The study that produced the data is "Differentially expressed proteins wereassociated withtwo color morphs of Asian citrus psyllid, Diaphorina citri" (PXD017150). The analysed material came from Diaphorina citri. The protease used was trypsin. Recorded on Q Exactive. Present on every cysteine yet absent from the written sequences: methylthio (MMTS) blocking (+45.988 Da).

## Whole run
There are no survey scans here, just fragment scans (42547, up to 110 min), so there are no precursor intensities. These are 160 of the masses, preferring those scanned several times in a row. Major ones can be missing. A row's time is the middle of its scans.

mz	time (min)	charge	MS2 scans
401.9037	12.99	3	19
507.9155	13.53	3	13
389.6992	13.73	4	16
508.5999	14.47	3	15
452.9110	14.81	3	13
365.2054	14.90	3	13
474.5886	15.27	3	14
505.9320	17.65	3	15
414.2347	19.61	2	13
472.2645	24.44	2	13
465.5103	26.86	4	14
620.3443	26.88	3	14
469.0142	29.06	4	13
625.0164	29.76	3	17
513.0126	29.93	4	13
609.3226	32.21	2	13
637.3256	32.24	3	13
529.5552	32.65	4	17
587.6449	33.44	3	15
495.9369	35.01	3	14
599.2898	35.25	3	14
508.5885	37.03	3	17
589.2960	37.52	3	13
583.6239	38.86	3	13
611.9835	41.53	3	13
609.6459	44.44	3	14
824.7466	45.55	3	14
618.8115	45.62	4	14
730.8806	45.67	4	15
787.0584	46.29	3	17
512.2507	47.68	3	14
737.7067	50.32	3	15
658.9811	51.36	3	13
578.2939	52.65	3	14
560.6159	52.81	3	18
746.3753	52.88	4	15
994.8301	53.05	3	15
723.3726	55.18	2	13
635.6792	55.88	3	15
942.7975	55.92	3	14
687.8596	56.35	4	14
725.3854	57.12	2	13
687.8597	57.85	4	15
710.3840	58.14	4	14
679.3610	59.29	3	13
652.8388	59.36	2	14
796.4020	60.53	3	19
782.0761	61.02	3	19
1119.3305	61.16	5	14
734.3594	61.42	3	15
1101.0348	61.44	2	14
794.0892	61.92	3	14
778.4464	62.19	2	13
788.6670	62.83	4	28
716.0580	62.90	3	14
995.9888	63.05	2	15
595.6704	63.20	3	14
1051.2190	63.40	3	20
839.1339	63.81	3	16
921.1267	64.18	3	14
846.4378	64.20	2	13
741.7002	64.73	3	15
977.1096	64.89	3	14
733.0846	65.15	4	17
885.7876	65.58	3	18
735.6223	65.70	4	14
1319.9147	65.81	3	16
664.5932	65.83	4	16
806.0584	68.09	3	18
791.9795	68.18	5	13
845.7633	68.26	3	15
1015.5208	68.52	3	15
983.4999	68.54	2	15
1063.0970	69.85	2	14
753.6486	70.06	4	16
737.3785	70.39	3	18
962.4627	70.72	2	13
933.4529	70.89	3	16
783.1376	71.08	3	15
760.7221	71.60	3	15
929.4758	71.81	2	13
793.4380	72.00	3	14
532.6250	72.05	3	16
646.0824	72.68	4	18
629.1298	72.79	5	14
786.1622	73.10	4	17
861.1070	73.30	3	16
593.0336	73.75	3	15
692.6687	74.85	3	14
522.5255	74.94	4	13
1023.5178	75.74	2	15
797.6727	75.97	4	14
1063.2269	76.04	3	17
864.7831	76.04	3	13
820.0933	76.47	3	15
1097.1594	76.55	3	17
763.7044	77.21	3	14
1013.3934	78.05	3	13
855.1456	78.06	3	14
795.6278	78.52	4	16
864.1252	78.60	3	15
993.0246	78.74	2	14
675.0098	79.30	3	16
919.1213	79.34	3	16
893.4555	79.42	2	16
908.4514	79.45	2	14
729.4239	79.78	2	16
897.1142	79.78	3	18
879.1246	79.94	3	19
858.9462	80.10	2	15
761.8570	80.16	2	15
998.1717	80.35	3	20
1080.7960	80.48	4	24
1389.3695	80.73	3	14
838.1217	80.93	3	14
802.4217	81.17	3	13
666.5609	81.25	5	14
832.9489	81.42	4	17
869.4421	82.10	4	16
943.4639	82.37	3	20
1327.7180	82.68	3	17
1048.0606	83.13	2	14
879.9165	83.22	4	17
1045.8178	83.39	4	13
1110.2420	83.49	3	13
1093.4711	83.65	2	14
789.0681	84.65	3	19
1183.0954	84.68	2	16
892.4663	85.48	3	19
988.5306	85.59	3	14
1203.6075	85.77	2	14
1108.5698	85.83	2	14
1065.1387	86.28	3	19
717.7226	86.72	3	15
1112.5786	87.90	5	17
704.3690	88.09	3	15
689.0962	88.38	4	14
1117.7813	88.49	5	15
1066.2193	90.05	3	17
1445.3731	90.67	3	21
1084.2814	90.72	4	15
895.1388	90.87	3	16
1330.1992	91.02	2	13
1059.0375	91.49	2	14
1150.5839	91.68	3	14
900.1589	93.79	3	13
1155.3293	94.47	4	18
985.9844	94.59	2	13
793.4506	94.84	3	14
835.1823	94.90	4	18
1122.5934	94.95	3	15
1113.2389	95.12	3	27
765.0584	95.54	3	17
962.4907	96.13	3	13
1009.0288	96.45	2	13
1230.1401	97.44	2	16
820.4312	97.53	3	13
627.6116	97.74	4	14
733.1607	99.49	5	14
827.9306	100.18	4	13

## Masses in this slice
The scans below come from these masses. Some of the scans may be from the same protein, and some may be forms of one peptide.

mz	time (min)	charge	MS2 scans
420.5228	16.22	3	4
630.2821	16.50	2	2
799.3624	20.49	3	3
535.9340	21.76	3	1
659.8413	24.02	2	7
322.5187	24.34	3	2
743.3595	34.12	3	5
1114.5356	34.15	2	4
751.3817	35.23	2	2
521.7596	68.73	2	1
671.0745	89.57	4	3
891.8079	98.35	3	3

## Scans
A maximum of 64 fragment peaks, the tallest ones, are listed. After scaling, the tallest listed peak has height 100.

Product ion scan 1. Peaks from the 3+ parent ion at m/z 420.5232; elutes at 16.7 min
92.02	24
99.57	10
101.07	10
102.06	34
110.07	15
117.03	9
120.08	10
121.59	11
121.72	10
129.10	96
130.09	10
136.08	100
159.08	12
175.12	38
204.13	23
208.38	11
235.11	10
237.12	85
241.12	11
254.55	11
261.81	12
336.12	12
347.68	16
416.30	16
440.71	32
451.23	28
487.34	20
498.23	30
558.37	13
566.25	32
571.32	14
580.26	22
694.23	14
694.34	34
Leading candidate: TYDGEKDFER (prob. 0.99)
Annotated peaks: 102.06 immonium E, 120.08 immonium F, 136.08 immonium Y, 175.12 y1, 237.12 a2, 336.12 internal YDG, 347.68 y5++, 440.71 y7++, 451.23 y3, 498.23 y8++, 566.25 y4, 694.34 y5

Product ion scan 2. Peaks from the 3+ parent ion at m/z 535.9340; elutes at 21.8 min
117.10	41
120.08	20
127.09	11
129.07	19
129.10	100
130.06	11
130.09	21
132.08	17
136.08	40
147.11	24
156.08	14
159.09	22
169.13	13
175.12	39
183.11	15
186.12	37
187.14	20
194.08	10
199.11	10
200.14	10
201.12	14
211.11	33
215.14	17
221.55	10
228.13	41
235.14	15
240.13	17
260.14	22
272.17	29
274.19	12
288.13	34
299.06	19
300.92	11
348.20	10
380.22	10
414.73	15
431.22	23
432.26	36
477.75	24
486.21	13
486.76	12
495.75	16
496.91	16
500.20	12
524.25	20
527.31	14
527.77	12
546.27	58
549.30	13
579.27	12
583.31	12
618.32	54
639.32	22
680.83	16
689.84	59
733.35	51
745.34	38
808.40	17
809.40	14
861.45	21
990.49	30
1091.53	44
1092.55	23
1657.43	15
Leading candidate: VQTWTEKDGEGSIR (prob. 0.99)
Annotated peaks: 159.09 immonium W, 175.12 y1, 183.11 internal SI-H2O, 200.14 a2, 201.12 internal SI, 211.11 b2-NH3, 228.13 b2, 260.14 internal TW-CO, 288.13 internal TW, 431.22 y8++, 432.26 y4, 495.75 y9++, 546.27 y10++, 618.32 y6, 639.32 y11++, 680.83 y12-H2O++, 689.84 y12++, 733.35 y7, 745.34 b6, 861.45 y8, 990.49 y9, 1091.53 y10

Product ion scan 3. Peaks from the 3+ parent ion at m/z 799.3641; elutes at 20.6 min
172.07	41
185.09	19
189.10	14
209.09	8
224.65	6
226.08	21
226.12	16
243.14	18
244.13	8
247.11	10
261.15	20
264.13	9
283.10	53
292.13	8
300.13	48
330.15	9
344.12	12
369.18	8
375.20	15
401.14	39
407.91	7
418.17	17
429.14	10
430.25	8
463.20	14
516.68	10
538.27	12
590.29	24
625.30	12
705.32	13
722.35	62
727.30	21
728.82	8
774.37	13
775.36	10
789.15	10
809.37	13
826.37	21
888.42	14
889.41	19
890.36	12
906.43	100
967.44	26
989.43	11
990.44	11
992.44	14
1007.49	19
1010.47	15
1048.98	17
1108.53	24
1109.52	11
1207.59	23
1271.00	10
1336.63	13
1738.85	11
Leading candidate: GNQYSASNTHEVTTPSPSYNKN (prob. 0.99)
Annotated peaks: 172.07 b2, 185.09 internal PS, 243.14 y2-H2O, 244.13 y2-NH3, 261.15 y2, 264.13 internal QY-CO, 283.10 b3-NH3, 292.13 internal QY, 300.13 b3, 375.20 y3, 463.20 b4, 538.27 y4, 590.29 internal PSYNK, 625.30 y5, 705.32 y6-NH3, 722.35 y6, 809.37 y7, 888.42 y16++, 889.41 y8-NH3, 906.43 y8, 967.44 y18++, 990.44 y9-NH3, 1007.49 y9, 1048.98 y19++, 1108.53 y10, 1207.59 y11, 1336.63 y12

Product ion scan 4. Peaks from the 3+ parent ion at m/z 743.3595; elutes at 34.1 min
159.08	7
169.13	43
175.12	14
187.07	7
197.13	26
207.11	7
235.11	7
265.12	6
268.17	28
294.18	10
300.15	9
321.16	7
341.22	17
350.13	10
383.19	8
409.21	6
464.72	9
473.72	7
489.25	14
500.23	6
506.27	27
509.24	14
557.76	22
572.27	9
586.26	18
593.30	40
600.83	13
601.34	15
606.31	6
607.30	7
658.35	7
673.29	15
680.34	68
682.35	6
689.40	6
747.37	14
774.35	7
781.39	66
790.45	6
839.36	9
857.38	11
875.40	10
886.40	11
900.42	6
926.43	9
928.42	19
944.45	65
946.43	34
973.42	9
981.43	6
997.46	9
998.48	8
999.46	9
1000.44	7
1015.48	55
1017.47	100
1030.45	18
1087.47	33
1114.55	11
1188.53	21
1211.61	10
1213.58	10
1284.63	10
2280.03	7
Leading candidate: DAYVHSTTAAPVAYTSSPAYR (prob. 0.99)
Annotated peaks: 159.08 a2, 169.13 internal PV-CO, 175.12 y1, 187.07 b2, 197.13 internal PV, 207.11 internal AY-CO, 235.11 internal AY, 265.12 internal YT, 268.17 internal APV, 321.16 y2-NH3, 350.13 b3, 464.72 b9-H2O++, 473.72 b9++, 489.25 y4-NH3, 500.23 b10-H2O++, 506.27 y4, 509.24 b10++, 557.76 b11++, 586.26 b5, 593.30 y5, 606.31 y11++, 607.30 b12++, 673.29 b6, 680.34 y6, 774.35 b7, 781.39 y7, 857.38 b8-H2O, 875.40 b8, 926.43 y8-H2O, 928.42 b9-H2O, 944.45 y8, 946.43 b9, 997.46 y9-H2O, 999.46 b10-H2O, 1015.48 y9, 1017.47 b10, 1114.55 y10, 1211.61 y11, 1213.58 b12, 1284.63 b13
Further peaks fit a co-eluting peptide: ADLTGGSGQEYDFK (2+, m/z 744.34): 294.18 y2, 300.15 b3, 409.21 y3, 572.27 y4, 886.40 y7, 973.42 y8, 1030.45 y9, 1087.47 y10

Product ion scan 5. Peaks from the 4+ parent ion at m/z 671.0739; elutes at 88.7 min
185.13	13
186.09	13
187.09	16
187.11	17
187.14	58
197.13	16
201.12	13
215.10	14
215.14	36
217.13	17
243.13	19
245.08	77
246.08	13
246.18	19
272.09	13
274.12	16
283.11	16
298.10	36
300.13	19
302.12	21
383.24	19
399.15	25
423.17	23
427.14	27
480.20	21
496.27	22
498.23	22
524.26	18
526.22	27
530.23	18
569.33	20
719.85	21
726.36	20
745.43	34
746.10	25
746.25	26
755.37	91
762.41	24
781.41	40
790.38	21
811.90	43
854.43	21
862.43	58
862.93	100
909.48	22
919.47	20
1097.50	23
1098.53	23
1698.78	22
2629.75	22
Leading candidate: unknown

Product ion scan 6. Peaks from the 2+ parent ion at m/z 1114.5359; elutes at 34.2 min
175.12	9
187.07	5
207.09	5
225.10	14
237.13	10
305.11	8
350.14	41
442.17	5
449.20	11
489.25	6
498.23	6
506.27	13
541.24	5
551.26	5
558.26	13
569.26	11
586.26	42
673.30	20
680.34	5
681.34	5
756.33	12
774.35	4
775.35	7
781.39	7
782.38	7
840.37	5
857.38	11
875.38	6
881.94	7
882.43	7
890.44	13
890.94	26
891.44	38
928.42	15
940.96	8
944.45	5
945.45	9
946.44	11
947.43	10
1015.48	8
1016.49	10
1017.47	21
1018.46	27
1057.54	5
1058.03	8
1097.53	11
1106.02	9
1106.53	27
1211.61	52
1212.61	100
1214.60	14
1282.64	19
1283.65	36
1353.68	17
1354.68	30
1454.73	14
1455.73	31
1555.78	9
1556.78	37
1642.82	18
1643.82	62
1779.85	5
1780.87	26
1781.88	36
The same neutral mass as scan 4, in a different charge state and at about the same time. Shared peaks include that scan's b10, y1, y4, y6, y7, y8, y9 and y11.
Leading candidate: DAYVHSTTAAPVAYTSSPAYR (prob. 0.99)
Annotated peaks: 175.12 y1, 187.07 b2, 207.09 internal HS-H2O, 225.10 internal HS, 237.13 internal VH, 350.14 b3, 449.20 b4, 489.25 y4-NH3, 506.27 y4, 586.26 b5, 673.30 b6, 680.34 y6, 756.33 b7-H2O, 781.39 y7, 857.38 b8-H2O, 875.38 b8, 890.44 y17++, 890.94 y17++ M+1, 891.44 y17++ M+2, 928.42 b9-H2O, 944.45 y8, 1015.48 y9, 1016.49 y9 M+1, 1017.47 b10, 1097.53 y10-NH3, 1106.02 prec-NH3++, 1211.61 y11, 1282.64 y12, 1353.68 y13, 1454.73 y14, 1555.78 y15, 1642.82 y16

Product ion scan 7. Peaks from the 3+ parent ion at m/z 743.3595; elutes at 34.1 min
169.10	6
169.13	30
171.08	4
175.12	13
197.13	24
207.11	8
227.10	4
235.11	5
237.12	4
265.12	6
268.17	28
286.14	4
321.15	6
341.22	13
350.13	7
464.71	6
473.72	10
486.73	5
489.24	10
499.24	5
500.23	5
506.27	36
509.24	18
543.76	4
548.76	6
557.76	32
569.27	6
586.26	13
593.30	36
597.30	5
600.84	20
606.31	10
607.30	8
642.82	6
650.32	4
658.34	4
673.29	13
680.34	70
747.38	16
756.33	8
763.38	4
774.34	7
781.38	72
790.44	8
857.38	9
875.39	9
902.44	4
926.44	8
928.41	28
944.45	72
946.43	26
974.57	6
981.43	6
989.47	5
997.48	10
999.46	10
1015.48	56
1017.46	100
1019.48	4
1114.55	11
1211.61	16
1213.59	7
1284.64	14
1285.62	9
Same precursor as scan 4 and at about the same time. Shared peaks include scan 4's y5, y6, y7, y8, y9, y10, y11 and y11++.
Leading candidate: DAYVHSTTAAPVAYTSSPAYR (prob. 0.99)
Annotated peaks: 169.10 internal AP, 169.13 internal PV-CO, 175.12 y1, 197.13 internal PV, 207.11 internal AY-CO, 235.11 internal AY, 237.12 internal YT-CO, 265.12 internal YT, 268.17 internal APV, 321.15 y2-NH3, 350.13 b3, 464.71 b9-H2O++, 473.72 b9++, 489.24 y4-NH3, 499.24 y9-H2O++, 500.23 b10-H2O++, 506.27 y4, 509.24 b10++, 548.76 b11-H2O++, 557.76 b11++, 586.26 b5, 593.30 y5, 597.30 y11-H2O++, 606.31 y11++, 607.30 b12++, 642.82 b13++, 673.29 b6, 680.34 y6, 756.33 b7-H2O, 763.38 y7-H2O, 774.34 b7, 781.38 y7, 857.38 b8-H2O, 875.39 b8, 926.44 y8-H2O, 928.41 b9-H2O, 944.45 y8, 946.43 b9, 989.47 a10, 997.48 y9-H2O, 999.46 b10-H2O, 1015.48 y9, 1017.46 b10, 1114.55 y10, 1211.61 y11, 1213.59 b12

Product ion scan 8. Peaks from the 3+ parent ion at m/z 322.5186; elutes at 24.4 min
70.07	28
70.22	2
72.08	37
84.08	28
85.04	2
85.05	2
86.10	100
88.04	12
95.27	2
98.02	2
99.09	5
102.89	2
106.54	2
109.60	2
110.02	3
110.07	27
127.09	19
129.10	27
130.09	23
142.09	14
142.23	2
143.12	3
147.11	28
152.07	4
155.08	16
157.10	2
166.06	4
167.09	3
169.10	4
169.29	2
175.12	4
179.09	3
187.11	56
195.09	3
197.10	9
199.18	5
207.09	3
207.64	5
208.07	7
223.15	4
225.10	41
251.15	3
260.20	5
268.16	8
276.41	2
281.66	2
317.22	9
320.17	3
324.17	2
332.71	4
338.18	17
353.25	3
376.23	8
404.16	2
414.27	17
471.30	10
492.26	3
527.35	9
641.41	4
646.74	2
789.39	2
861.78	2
Leading candidate: DVSHLPGIK (prob. 0.99)
Annotated peaks: 70.07 immonium P, 72.08 immonium V, 84.08 immonium K-NH3, 86.10 immonium L/I, 88.04 a1, 110.07 immonium H, 127.09 internal PG-CO, 129.10 y1-H2O, 130.09 y1-NH3, 147.11 y1, 155.08 internal PG, 187.11 a2, 197.10 internal SH-CO, 207.09 internal SH-H2O, 207.64 y4++, 223.15 internal HL-CO, 225.10 internal SH, 251.15 internal HL, 260.20 y2, 268.16 internal LPG, 317.22 y3, 320.17 internal SHL-H2O, 324.17 internal VSH, 332.71 y6++, 338.18 internal SHL, 376.23 y7++, 414.27 y4, 527.35 y5

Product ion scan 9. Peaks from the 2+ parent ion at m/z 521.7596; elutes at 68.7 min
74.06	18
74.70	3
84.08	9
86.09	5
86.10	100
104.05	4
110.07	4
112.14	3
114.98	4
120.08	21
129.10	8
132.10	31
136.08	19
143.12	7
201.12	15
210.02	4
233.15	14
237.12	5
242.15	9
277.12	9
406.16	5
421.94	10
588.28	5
Leading candidate: AGLFEEYTL (prob. 0.90)
Annotated peaks: 74.06 immonium T, 86.10 immonium L/I, 120.08 immonium F, 132.10 y1, 136.08 immonium Y, 233.15 y2, 242.15 b3, 277.12 internal FE, 406.16 internal FEE

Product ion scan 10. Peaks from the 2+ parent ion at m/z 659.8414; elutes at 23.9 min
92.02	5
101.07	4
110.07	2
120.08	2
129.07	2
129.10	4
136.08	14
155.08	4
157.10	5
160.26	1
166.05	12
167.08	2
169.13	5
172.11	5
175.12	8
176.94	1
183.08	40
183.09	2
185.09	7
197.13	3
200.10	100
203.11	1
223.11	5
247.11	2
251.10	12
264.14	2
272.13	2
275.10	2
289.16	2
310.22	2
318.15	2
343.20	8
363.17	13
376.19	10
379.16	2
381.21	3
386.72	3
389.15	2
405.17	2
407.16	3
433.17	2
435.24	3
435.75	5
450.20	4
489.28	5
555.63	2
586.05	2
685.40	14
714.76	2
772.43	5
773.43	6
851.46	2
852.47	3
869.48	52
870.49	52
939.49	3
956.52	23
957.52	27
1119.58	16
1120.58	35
Leading candidate: AQYSPSPVISNR (prob. 0.99)
Annotated peaks: 101.07 immonium Q, 136.08 immonium Y, 157.10 internal SP-CO, 167.08 internal SP-H2O, 169.13 internal PV-CO, 172.11 a2, 175.12 y1, 183.08 b2-NH3, 185.09 internal SP, 197.13 internal PV, 200.10 b2, 223.11 internal YS-CO, 251.10 internal YS, 272.13 y2-NH3, 289.16 y2, 343.20 y6++, 363.17 b3, 376.19 y3, 379.16 internal QYS, 381.21 internal PSPV, 386.72 y7++, 433.17 b4-NH3, 435.24 y8++, 450.20 b4, 489.28 y4, 685.40 y6, 772.43 y7, 869.48 y8, 870.49 y8 M+1, 939.49 y9-NH3, 956.52 y9, 957.52 y9 M+1, 1119.58 y10

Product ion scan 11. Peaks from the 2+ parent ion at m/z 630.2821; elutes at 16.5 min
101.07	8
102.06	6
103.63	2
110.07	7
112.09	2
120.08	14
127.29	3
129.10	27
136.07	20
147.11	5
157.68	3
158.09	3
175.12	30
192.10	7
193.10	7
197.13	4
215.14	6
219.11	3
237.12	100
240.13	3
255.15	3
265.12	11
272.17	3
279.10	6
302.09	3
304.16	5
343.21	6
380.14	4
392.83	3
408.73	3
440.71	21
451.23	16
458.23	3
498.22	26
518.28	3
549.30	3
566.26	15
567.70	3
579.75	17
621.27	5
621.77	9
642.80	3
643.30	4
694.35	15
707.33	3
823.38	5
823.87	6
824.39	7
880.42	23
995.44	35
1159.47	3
The same neutral mass as scan 1, in a different charge state and at about the same time. Shared peaks include that scan's y1, y3, y4, y5, y7++ and y8++.
Leading candidate: TYDGEKDFER (prob. 0.99)
Annotated peaks: 102.06 immonium E, 112.09 immonium R-NH3, 120.08 immonium F, 136.07 immonium Y, 158.09 y1-NH3, 175.12 y1, 237.12 a2, 265.12 b2, 279.10 internal YD, 302.09 internal DGE, 304.16 y2, 380.14 b3, 440.71 y7++, 451.23 y3, 498.22 y8++, 566.26 y4, 579.75 y9++, 621.27 prec-H2O++, 621.77 prec-NH3++, 694.35 y5, 823.38 y6, 880.42 y7, 995.44 y8

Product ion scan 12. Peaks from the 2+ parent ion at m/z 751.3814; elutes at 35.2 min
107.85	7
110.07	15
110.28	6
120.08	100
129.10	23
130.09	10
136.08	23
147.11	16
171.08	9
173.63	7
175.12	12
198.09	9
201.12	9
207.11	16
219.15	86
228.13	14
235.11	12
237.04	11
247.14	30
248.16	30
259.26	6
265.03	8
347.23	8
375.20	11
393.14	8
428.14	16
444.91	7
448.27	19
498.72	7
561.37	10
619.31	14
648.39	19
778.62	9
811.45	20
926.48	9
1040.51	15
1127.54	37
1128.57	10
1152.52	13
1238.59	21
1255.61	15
Leading candidate: FVQSNDYSLTVTK (prob. 0.99)
Annotated peaks: 120.08 immonium F, 129.10 y1-H2O, 130.09 y1-NH3, 136.08 immonium Y, 147.11 y1, 201.12 internal SL, 219.15 a2, 228.13 internal VQ, 247.14 b2, 248.16 y2, 347.23 y3, 375.20 b3, 448.27 y4, 561.37 y5, 619.31 y11-H2O++, 648.39 y6, 811.45 y7, 926.48 y8, 1040.51 y9, 1127.54 y10, 1238.59 y11-NH3, 1255.61 y11

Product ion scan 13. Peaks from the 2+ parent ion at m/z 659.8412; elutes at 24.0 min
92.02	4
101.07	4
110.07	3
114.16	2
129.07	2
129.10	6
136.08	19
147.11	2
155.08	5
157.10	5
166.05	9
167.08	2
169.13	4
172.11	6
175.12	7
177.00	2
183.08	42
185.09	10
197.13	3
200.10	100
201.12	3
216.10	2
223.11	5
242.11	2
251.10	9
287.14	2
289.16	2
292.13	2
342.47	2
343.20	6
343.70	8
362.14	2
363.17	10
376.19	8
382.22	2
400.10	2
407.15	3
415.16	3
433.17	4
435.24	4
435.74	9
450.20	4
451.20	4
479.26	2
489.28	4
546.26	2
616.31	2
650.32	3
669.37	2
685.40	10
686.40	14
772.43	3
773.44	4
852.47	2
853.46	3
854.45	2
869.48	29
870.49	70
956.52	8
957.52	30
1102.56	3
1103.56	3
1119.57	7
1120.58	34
Same precursor as scan 10 and at about the same time. Shared peaks include that scan's y4, y6, y6++, y7, y8, y8++, y9 and y10.
Leading candidate: AQYSPSPVISNR (prob. 0.99)
Annotated peaks: 101.07 immonium Q, 136.08 immonium Y, 157.10 internal SP-CO, 167.08 internal SP-H2O, 169.13 internal PV-CO, 172.11 a2, 175.12 y1, 183.08 b2-NH3, 185.09 internal SP, 197.13 internal PV, 200.10 b2, 201.12 internal IS, 223.11 internal YS-CO, 251.10 internal YS, 289.16 y2, 292.13 internal QY, 343.20 y6++, 363.17 b3, 376.19 y3, 433.17 b4-NH3, 435.24 y8++, 450.20 b4, 489.28 y4, 685.40 y6, 772.43 y7, 852.47 y8-NH3, 869.48 y8, 956.52 y9, 1102.56 y10-NH3, 1103.56 y10-NH3 M+1, 1119.57 y10

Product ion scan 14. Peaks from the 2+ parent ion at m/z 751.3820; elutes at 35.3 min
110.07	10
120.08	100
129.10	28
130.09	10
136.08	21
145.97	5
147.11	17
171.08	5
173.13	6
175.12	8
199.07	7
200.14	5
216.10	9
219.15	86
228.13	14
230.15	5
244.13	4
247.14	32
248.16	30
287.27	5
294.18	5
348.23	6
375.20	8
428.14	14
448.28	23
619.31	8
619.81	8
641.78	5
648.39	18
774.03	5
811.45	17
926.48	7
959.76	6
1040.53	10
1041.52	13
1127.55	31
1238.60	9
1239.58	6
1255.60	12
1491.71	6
Same precursor as scan 12 and at about the same time. Shared peaks include scan 12's y2, y4, y6, y7, y8, y9, y10 and y11.
Leading candidate: FVQSNDYSLTVTK (prob. 0.99)
Annotated peaks: 120.08 immonium F, 129.10 y1-H2O, 130.09 y1-NH3, 136.08 immonium Y, 147.11 y1, 200.14 internal VQ-CO, 216.10 internal QS, 219.15 a2, 228.13 internal VQ, 230.15 y2-H2O, 247.14 b2, 248.16 y2, 375.20 b3, 448.28 y4, 619.31 y11-H2O++, 619.81 y11-H2O++ M+1, 648.39 y6, 811.45 y7, 926.48 y8, 1040.53 y9, 1127.55 y10, 1255.60 y11

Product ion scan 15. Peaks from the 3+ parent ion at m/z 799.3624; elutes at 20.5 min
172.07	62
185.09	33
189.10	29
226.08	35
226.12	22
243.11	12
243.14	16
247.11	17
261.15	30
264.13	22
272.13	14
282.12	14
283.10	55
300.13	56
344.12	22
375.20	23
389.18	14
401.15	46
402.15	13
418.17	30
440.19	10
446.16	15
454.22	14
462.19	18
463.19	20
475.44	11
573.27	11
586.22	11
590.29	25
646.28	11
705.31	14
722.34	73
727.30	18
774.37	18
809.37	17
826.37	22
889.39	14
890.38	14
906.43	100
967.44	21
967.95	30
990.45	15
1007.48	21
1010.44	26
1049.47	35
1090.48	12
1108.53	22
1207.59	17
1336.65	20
Same precursor as scan 3 and at about the same time. Shared peaks include scan 3's y6, y7, y8, y9, y10, y11, y12 and y18++.
Leading candidate: GNQYSASNTHEVTTPSPSYNKN (prob. 0.99)
Annotated peaks: 172.07 b2, 185.09 internal PS, 243.11 internal NQ, 243.14 y2-H2O, 261.15 y2, 272.13 a3, 282.12 b3-H2O, 283.10 b3-NH3, 300.13 b3, 375.20 y3, 440.19 internal SNTH, 446.16 b4-NH3, 462.19 internal PSYN, 463.19 b4, 590.29 internal PSYNK, 646.28 internal PSPSYN, 705.31 y6-NH3, 722.34 y6, 809.37 y7, 889.39 y8-NH3, 906.43 y8, 967.44 y18++, 967.95 y18++ M+1, 990.45 y9-NH3, 1007.48 y9, 1108.53 y10, 1207.59 y11, 1336.65 y12

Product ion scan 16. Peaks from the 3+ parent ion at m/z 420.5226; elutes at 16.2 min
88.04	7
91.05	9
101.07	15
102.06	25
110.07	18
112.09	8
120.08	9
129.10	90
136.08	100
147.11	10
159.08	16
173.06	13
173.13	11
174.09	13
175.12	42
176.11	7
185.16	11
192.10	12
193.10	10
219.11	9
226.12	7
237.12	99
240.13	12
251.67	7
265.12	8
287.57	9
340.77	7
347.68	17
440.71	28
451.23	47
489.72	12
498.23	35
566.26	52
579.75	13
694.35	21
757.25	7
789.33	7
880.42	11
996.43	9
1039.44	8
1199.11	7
Same precursor as scan 1. Shared peaks include that scan's y1, y3, y4, y5, y5++, y7++ and y8++.
Leading candidate: TYDGEKDFER (prob. 0.99)
Annotated peaks: 88.04 immonium D, 102.06 immonium E, 112.09 immonium R-NH3, 120.08 immonium F, 136.08 immonium Y, 173.06 internal DG, 175.12 y1, 226.12 y3++, 237.12 a2, 265.12 b2, 347.68 y5++, 440.71 y7++, 451.23 y3, 498.23 y8++, 566.26 y4, 579.75 y9++, 694.35 y5, 880.42 y7

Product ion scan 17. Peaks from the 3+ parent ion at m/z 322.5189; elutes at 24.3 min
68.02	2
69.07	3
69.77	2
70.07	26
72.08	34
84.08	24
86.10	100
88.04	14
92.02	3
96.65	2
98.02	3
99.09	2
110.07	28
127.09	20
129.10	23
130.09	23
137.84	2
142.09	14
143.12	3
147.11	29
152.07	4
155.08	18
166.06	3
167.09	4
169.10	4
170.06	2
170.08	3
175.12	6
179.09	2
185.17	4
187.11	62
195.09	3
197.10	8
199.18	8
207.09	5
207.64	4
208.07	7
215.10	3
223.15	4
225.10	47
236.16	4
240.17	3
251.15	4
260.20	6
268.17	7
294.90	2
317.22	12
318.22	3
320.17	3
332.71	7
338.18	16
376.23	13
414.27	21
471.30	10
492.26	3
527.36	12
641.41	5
The same precursor as scan 8 and at about the same time. Shared peaks include scan 8's y1, y2, y3, y4, y4++, y5, y6++ and y7++.
Leading candidate: DVSHLPGIK (prob. 0.99)
Annotated peaks: 70.07 immonium P, 72.08 immonium V, 84.08 immonium K-NH3, 86.10 immonium L/I, 88.04 a1, 110.07 immonium H, 127.09 internal PG-CO, 129.10 y1-H2O, 130.09 y1-NH3, 147.11 y1, 155.08 internal PG, 187.11 a2, 197.10 internal SH-CO, 207.09 internal SH-H2O, 207.64 y4++, 215.10 b2, 223.15 internal HL-CO, 225.10 internal SH, 251.15 internal HL, 260.20 y2, 268.17 internal LPG, 317.22 y3, 320.17 internal SHL-H2O, 332.71 y6++, 338.18 internal SHL, 376.23 y7++, 414.27 y4, 527.36 y5

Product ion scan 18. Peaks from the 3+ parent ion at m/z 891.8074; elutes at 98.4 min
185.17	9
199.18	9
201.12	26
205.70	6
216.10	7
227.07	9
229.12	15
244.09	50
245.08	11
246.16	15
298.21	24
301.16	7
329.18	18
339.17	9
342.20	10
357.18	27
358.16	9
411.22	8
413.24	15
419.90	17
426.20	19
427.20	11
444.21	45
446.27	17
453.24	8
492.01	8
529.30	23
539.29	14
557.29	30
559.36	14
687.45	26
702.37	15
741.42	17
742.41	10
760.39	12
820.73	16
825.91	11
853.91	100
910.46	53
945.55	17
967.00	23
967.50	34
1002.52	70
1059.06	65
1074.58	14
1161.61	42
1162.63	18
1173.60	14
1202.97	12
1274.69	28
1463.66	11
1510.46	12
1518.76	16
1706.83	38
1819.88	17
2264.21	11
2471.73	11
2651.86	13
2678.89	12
Leading candidate: unidentified

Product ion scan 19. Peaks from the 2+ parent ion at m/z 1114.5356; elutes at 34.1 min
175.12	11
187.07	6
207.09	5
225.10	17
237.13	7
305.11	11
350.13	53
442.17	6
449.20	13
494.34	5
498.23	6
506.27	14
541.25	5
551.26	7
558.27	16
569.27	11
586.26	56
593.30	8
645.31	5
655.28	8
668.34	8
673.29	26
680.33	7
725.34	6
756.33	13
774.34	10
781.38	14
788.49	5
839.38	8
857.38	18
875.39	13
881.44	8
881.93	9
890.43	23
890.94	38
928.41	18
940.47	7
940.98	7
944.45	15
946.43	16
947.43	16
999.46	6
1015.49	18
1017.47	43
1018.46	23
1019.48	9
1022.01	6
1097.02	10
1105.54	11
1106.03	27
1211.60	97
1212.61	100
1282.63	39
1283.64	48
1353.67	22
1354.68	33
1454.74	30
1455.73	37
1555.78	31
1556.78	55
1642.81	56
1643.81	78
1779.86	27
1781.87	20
Same neutral mass as scan 4, at another charge and at about the same time. Shared peaks include scan 4's y1, y4, y5, y6, y7, y8, y9 and y11.
Leading candidate: DAYVHSTTAAPVAYTSSPAYR (prob. 0.99)
Annotated peaks: 175.12 y1, 187.07 b2, 207.09 internal HS-H2O, 225.10 internal HS, 237.13 internal VH, 350.13 b3, 449.20 b4, 506.27 y4, 558.27 a5, 586.26 b5, 593.30 y5, 655.28 b6-H2O, 668.34 y13-H2O++, 673.29 b6, 680.33 y6, 756.33 b7-H2O, 774.34 b7, 781.38 y7, 857.38 b8-H2O, 875.39 b8, 881.44 y17-H2O++, 881.93 y17-NH3++, 890.43 y17++, 928.41 b9-H2O, 944.45 y8, 946.43 b9, 947.43 b9 M+1, 999.46 b10-H2O, 1015.49 y9, 1017.47 b10, 1018.46 b20-H2O++, 1105.54 prec-H2O++, 1106.03 prec-NH3++, 1211.60 y11, 1212.61 y11 M+1, 1282.63 y12, 1283.64 y12 M+1, 1353.67 y13, 1354.68 y13 M+1, 1454.74 y14, 1455.73 y14 M+1, 1555.78 y15, 1556.78 y15 M+1, 1642.81 y16, 1643.81 y16 M+1, 1779.86 y17

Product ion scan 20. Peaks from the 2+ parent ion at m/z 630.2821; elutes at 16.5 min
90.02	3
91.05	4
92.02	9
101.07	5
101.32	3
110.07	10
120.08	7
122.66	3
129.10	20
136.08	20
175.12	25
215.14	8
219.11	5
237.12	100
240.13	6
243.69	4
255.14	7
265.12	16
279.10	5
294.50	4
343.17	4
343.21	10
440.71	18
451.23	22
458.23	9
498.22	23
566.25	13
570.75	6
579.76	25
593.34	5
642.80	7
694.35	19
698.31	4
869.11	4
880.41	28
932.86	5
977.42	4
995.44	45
Same precursor as scan 11 and at about the same time. Shared peaks include that scan's y3, y4, y5, y7, y7++, y8, y8++ and y9++.
Leading candidate: TYDGEKDFER (prob. 0.99)
Annotated peaks: 120.08 immonium F, 136.08 immonium Y, 175.12 y1, 237.12 a2, 265.12 b2, 279.10 internal YD, 440.71 y7++, 451.23 y3, 498.22 y8++, 566.25 y4, 570.75 y9-H2O++, 579.76 y9++, 694.35 y5, 880.41 y7, 995.44 y8

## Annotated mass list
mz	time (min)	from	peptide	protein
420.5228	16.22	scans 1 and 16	TYDGEKDFER	Cytochrome c oxidase subunit 6C (A0A1S3DDI9)
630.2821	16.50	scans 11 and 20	TYDGEKDFER	Cytochrome c oxidase subunit 6C (A0A1S3DDI9)
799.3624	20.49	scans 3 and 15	GNQYSASNTHEVTTPSPSYNKN	Protein lingerer-like (A0A1S3DJZ2)
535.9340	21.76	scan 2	VQTWTEKDGEGSIR	Neuroglian (A0A3Q0JK35)
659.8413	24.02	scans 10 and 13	AQYSPSPVISNR	Protein lingerer-like (A0A1S3DJZ2)
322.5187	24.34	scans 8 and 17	DVSHLPGIK	Protein lingerer-like (A0A1S3DJZ2)
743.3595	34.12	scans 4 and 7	DAYVHSTTAAPVAYTSSPAYR	Protein lingerer-like (A0A1S3DJZ2)
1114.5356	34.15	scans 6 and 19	DAYVHSTTAAPVAYTSSPAYR	Protein lingerer-like (A0A1S3DJZ2)
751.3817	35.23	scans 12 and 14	FVQSNDYSLTVTK	Neuroglian (A0A3Q0JK35)
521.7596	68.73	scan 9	AGLFEEYTL	Cytochrome c oxidase subunit 6C (A0A1S3DDI9)
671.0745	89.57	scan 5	unknown	-
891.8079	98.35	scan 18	unknown	-

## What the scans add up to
- Scans 1, 9, 11, 16 and 20: 2 peptides of Cytochrome c oxidase subunit 6C (LOC103516517, A0A1S3DDI9). These scans cover residues 59-68 and 72-80 of its 80 residues.
- Scans 2, 12 and 14: 2 peptides of Neuroglian (LOC103520155, A0A3Q0JK35). These scans cover residues 586-598 and 668-681 of its 987 residues.
- Scans 3, 4, 6, 7, 8, 10, 13, 15, 17 and 19: 4 peptides of Protein lingerer-like (LOC103519259, A0A1S3DJZ2). These scans cover residues 19-60 and 290-311 of its 311 residues.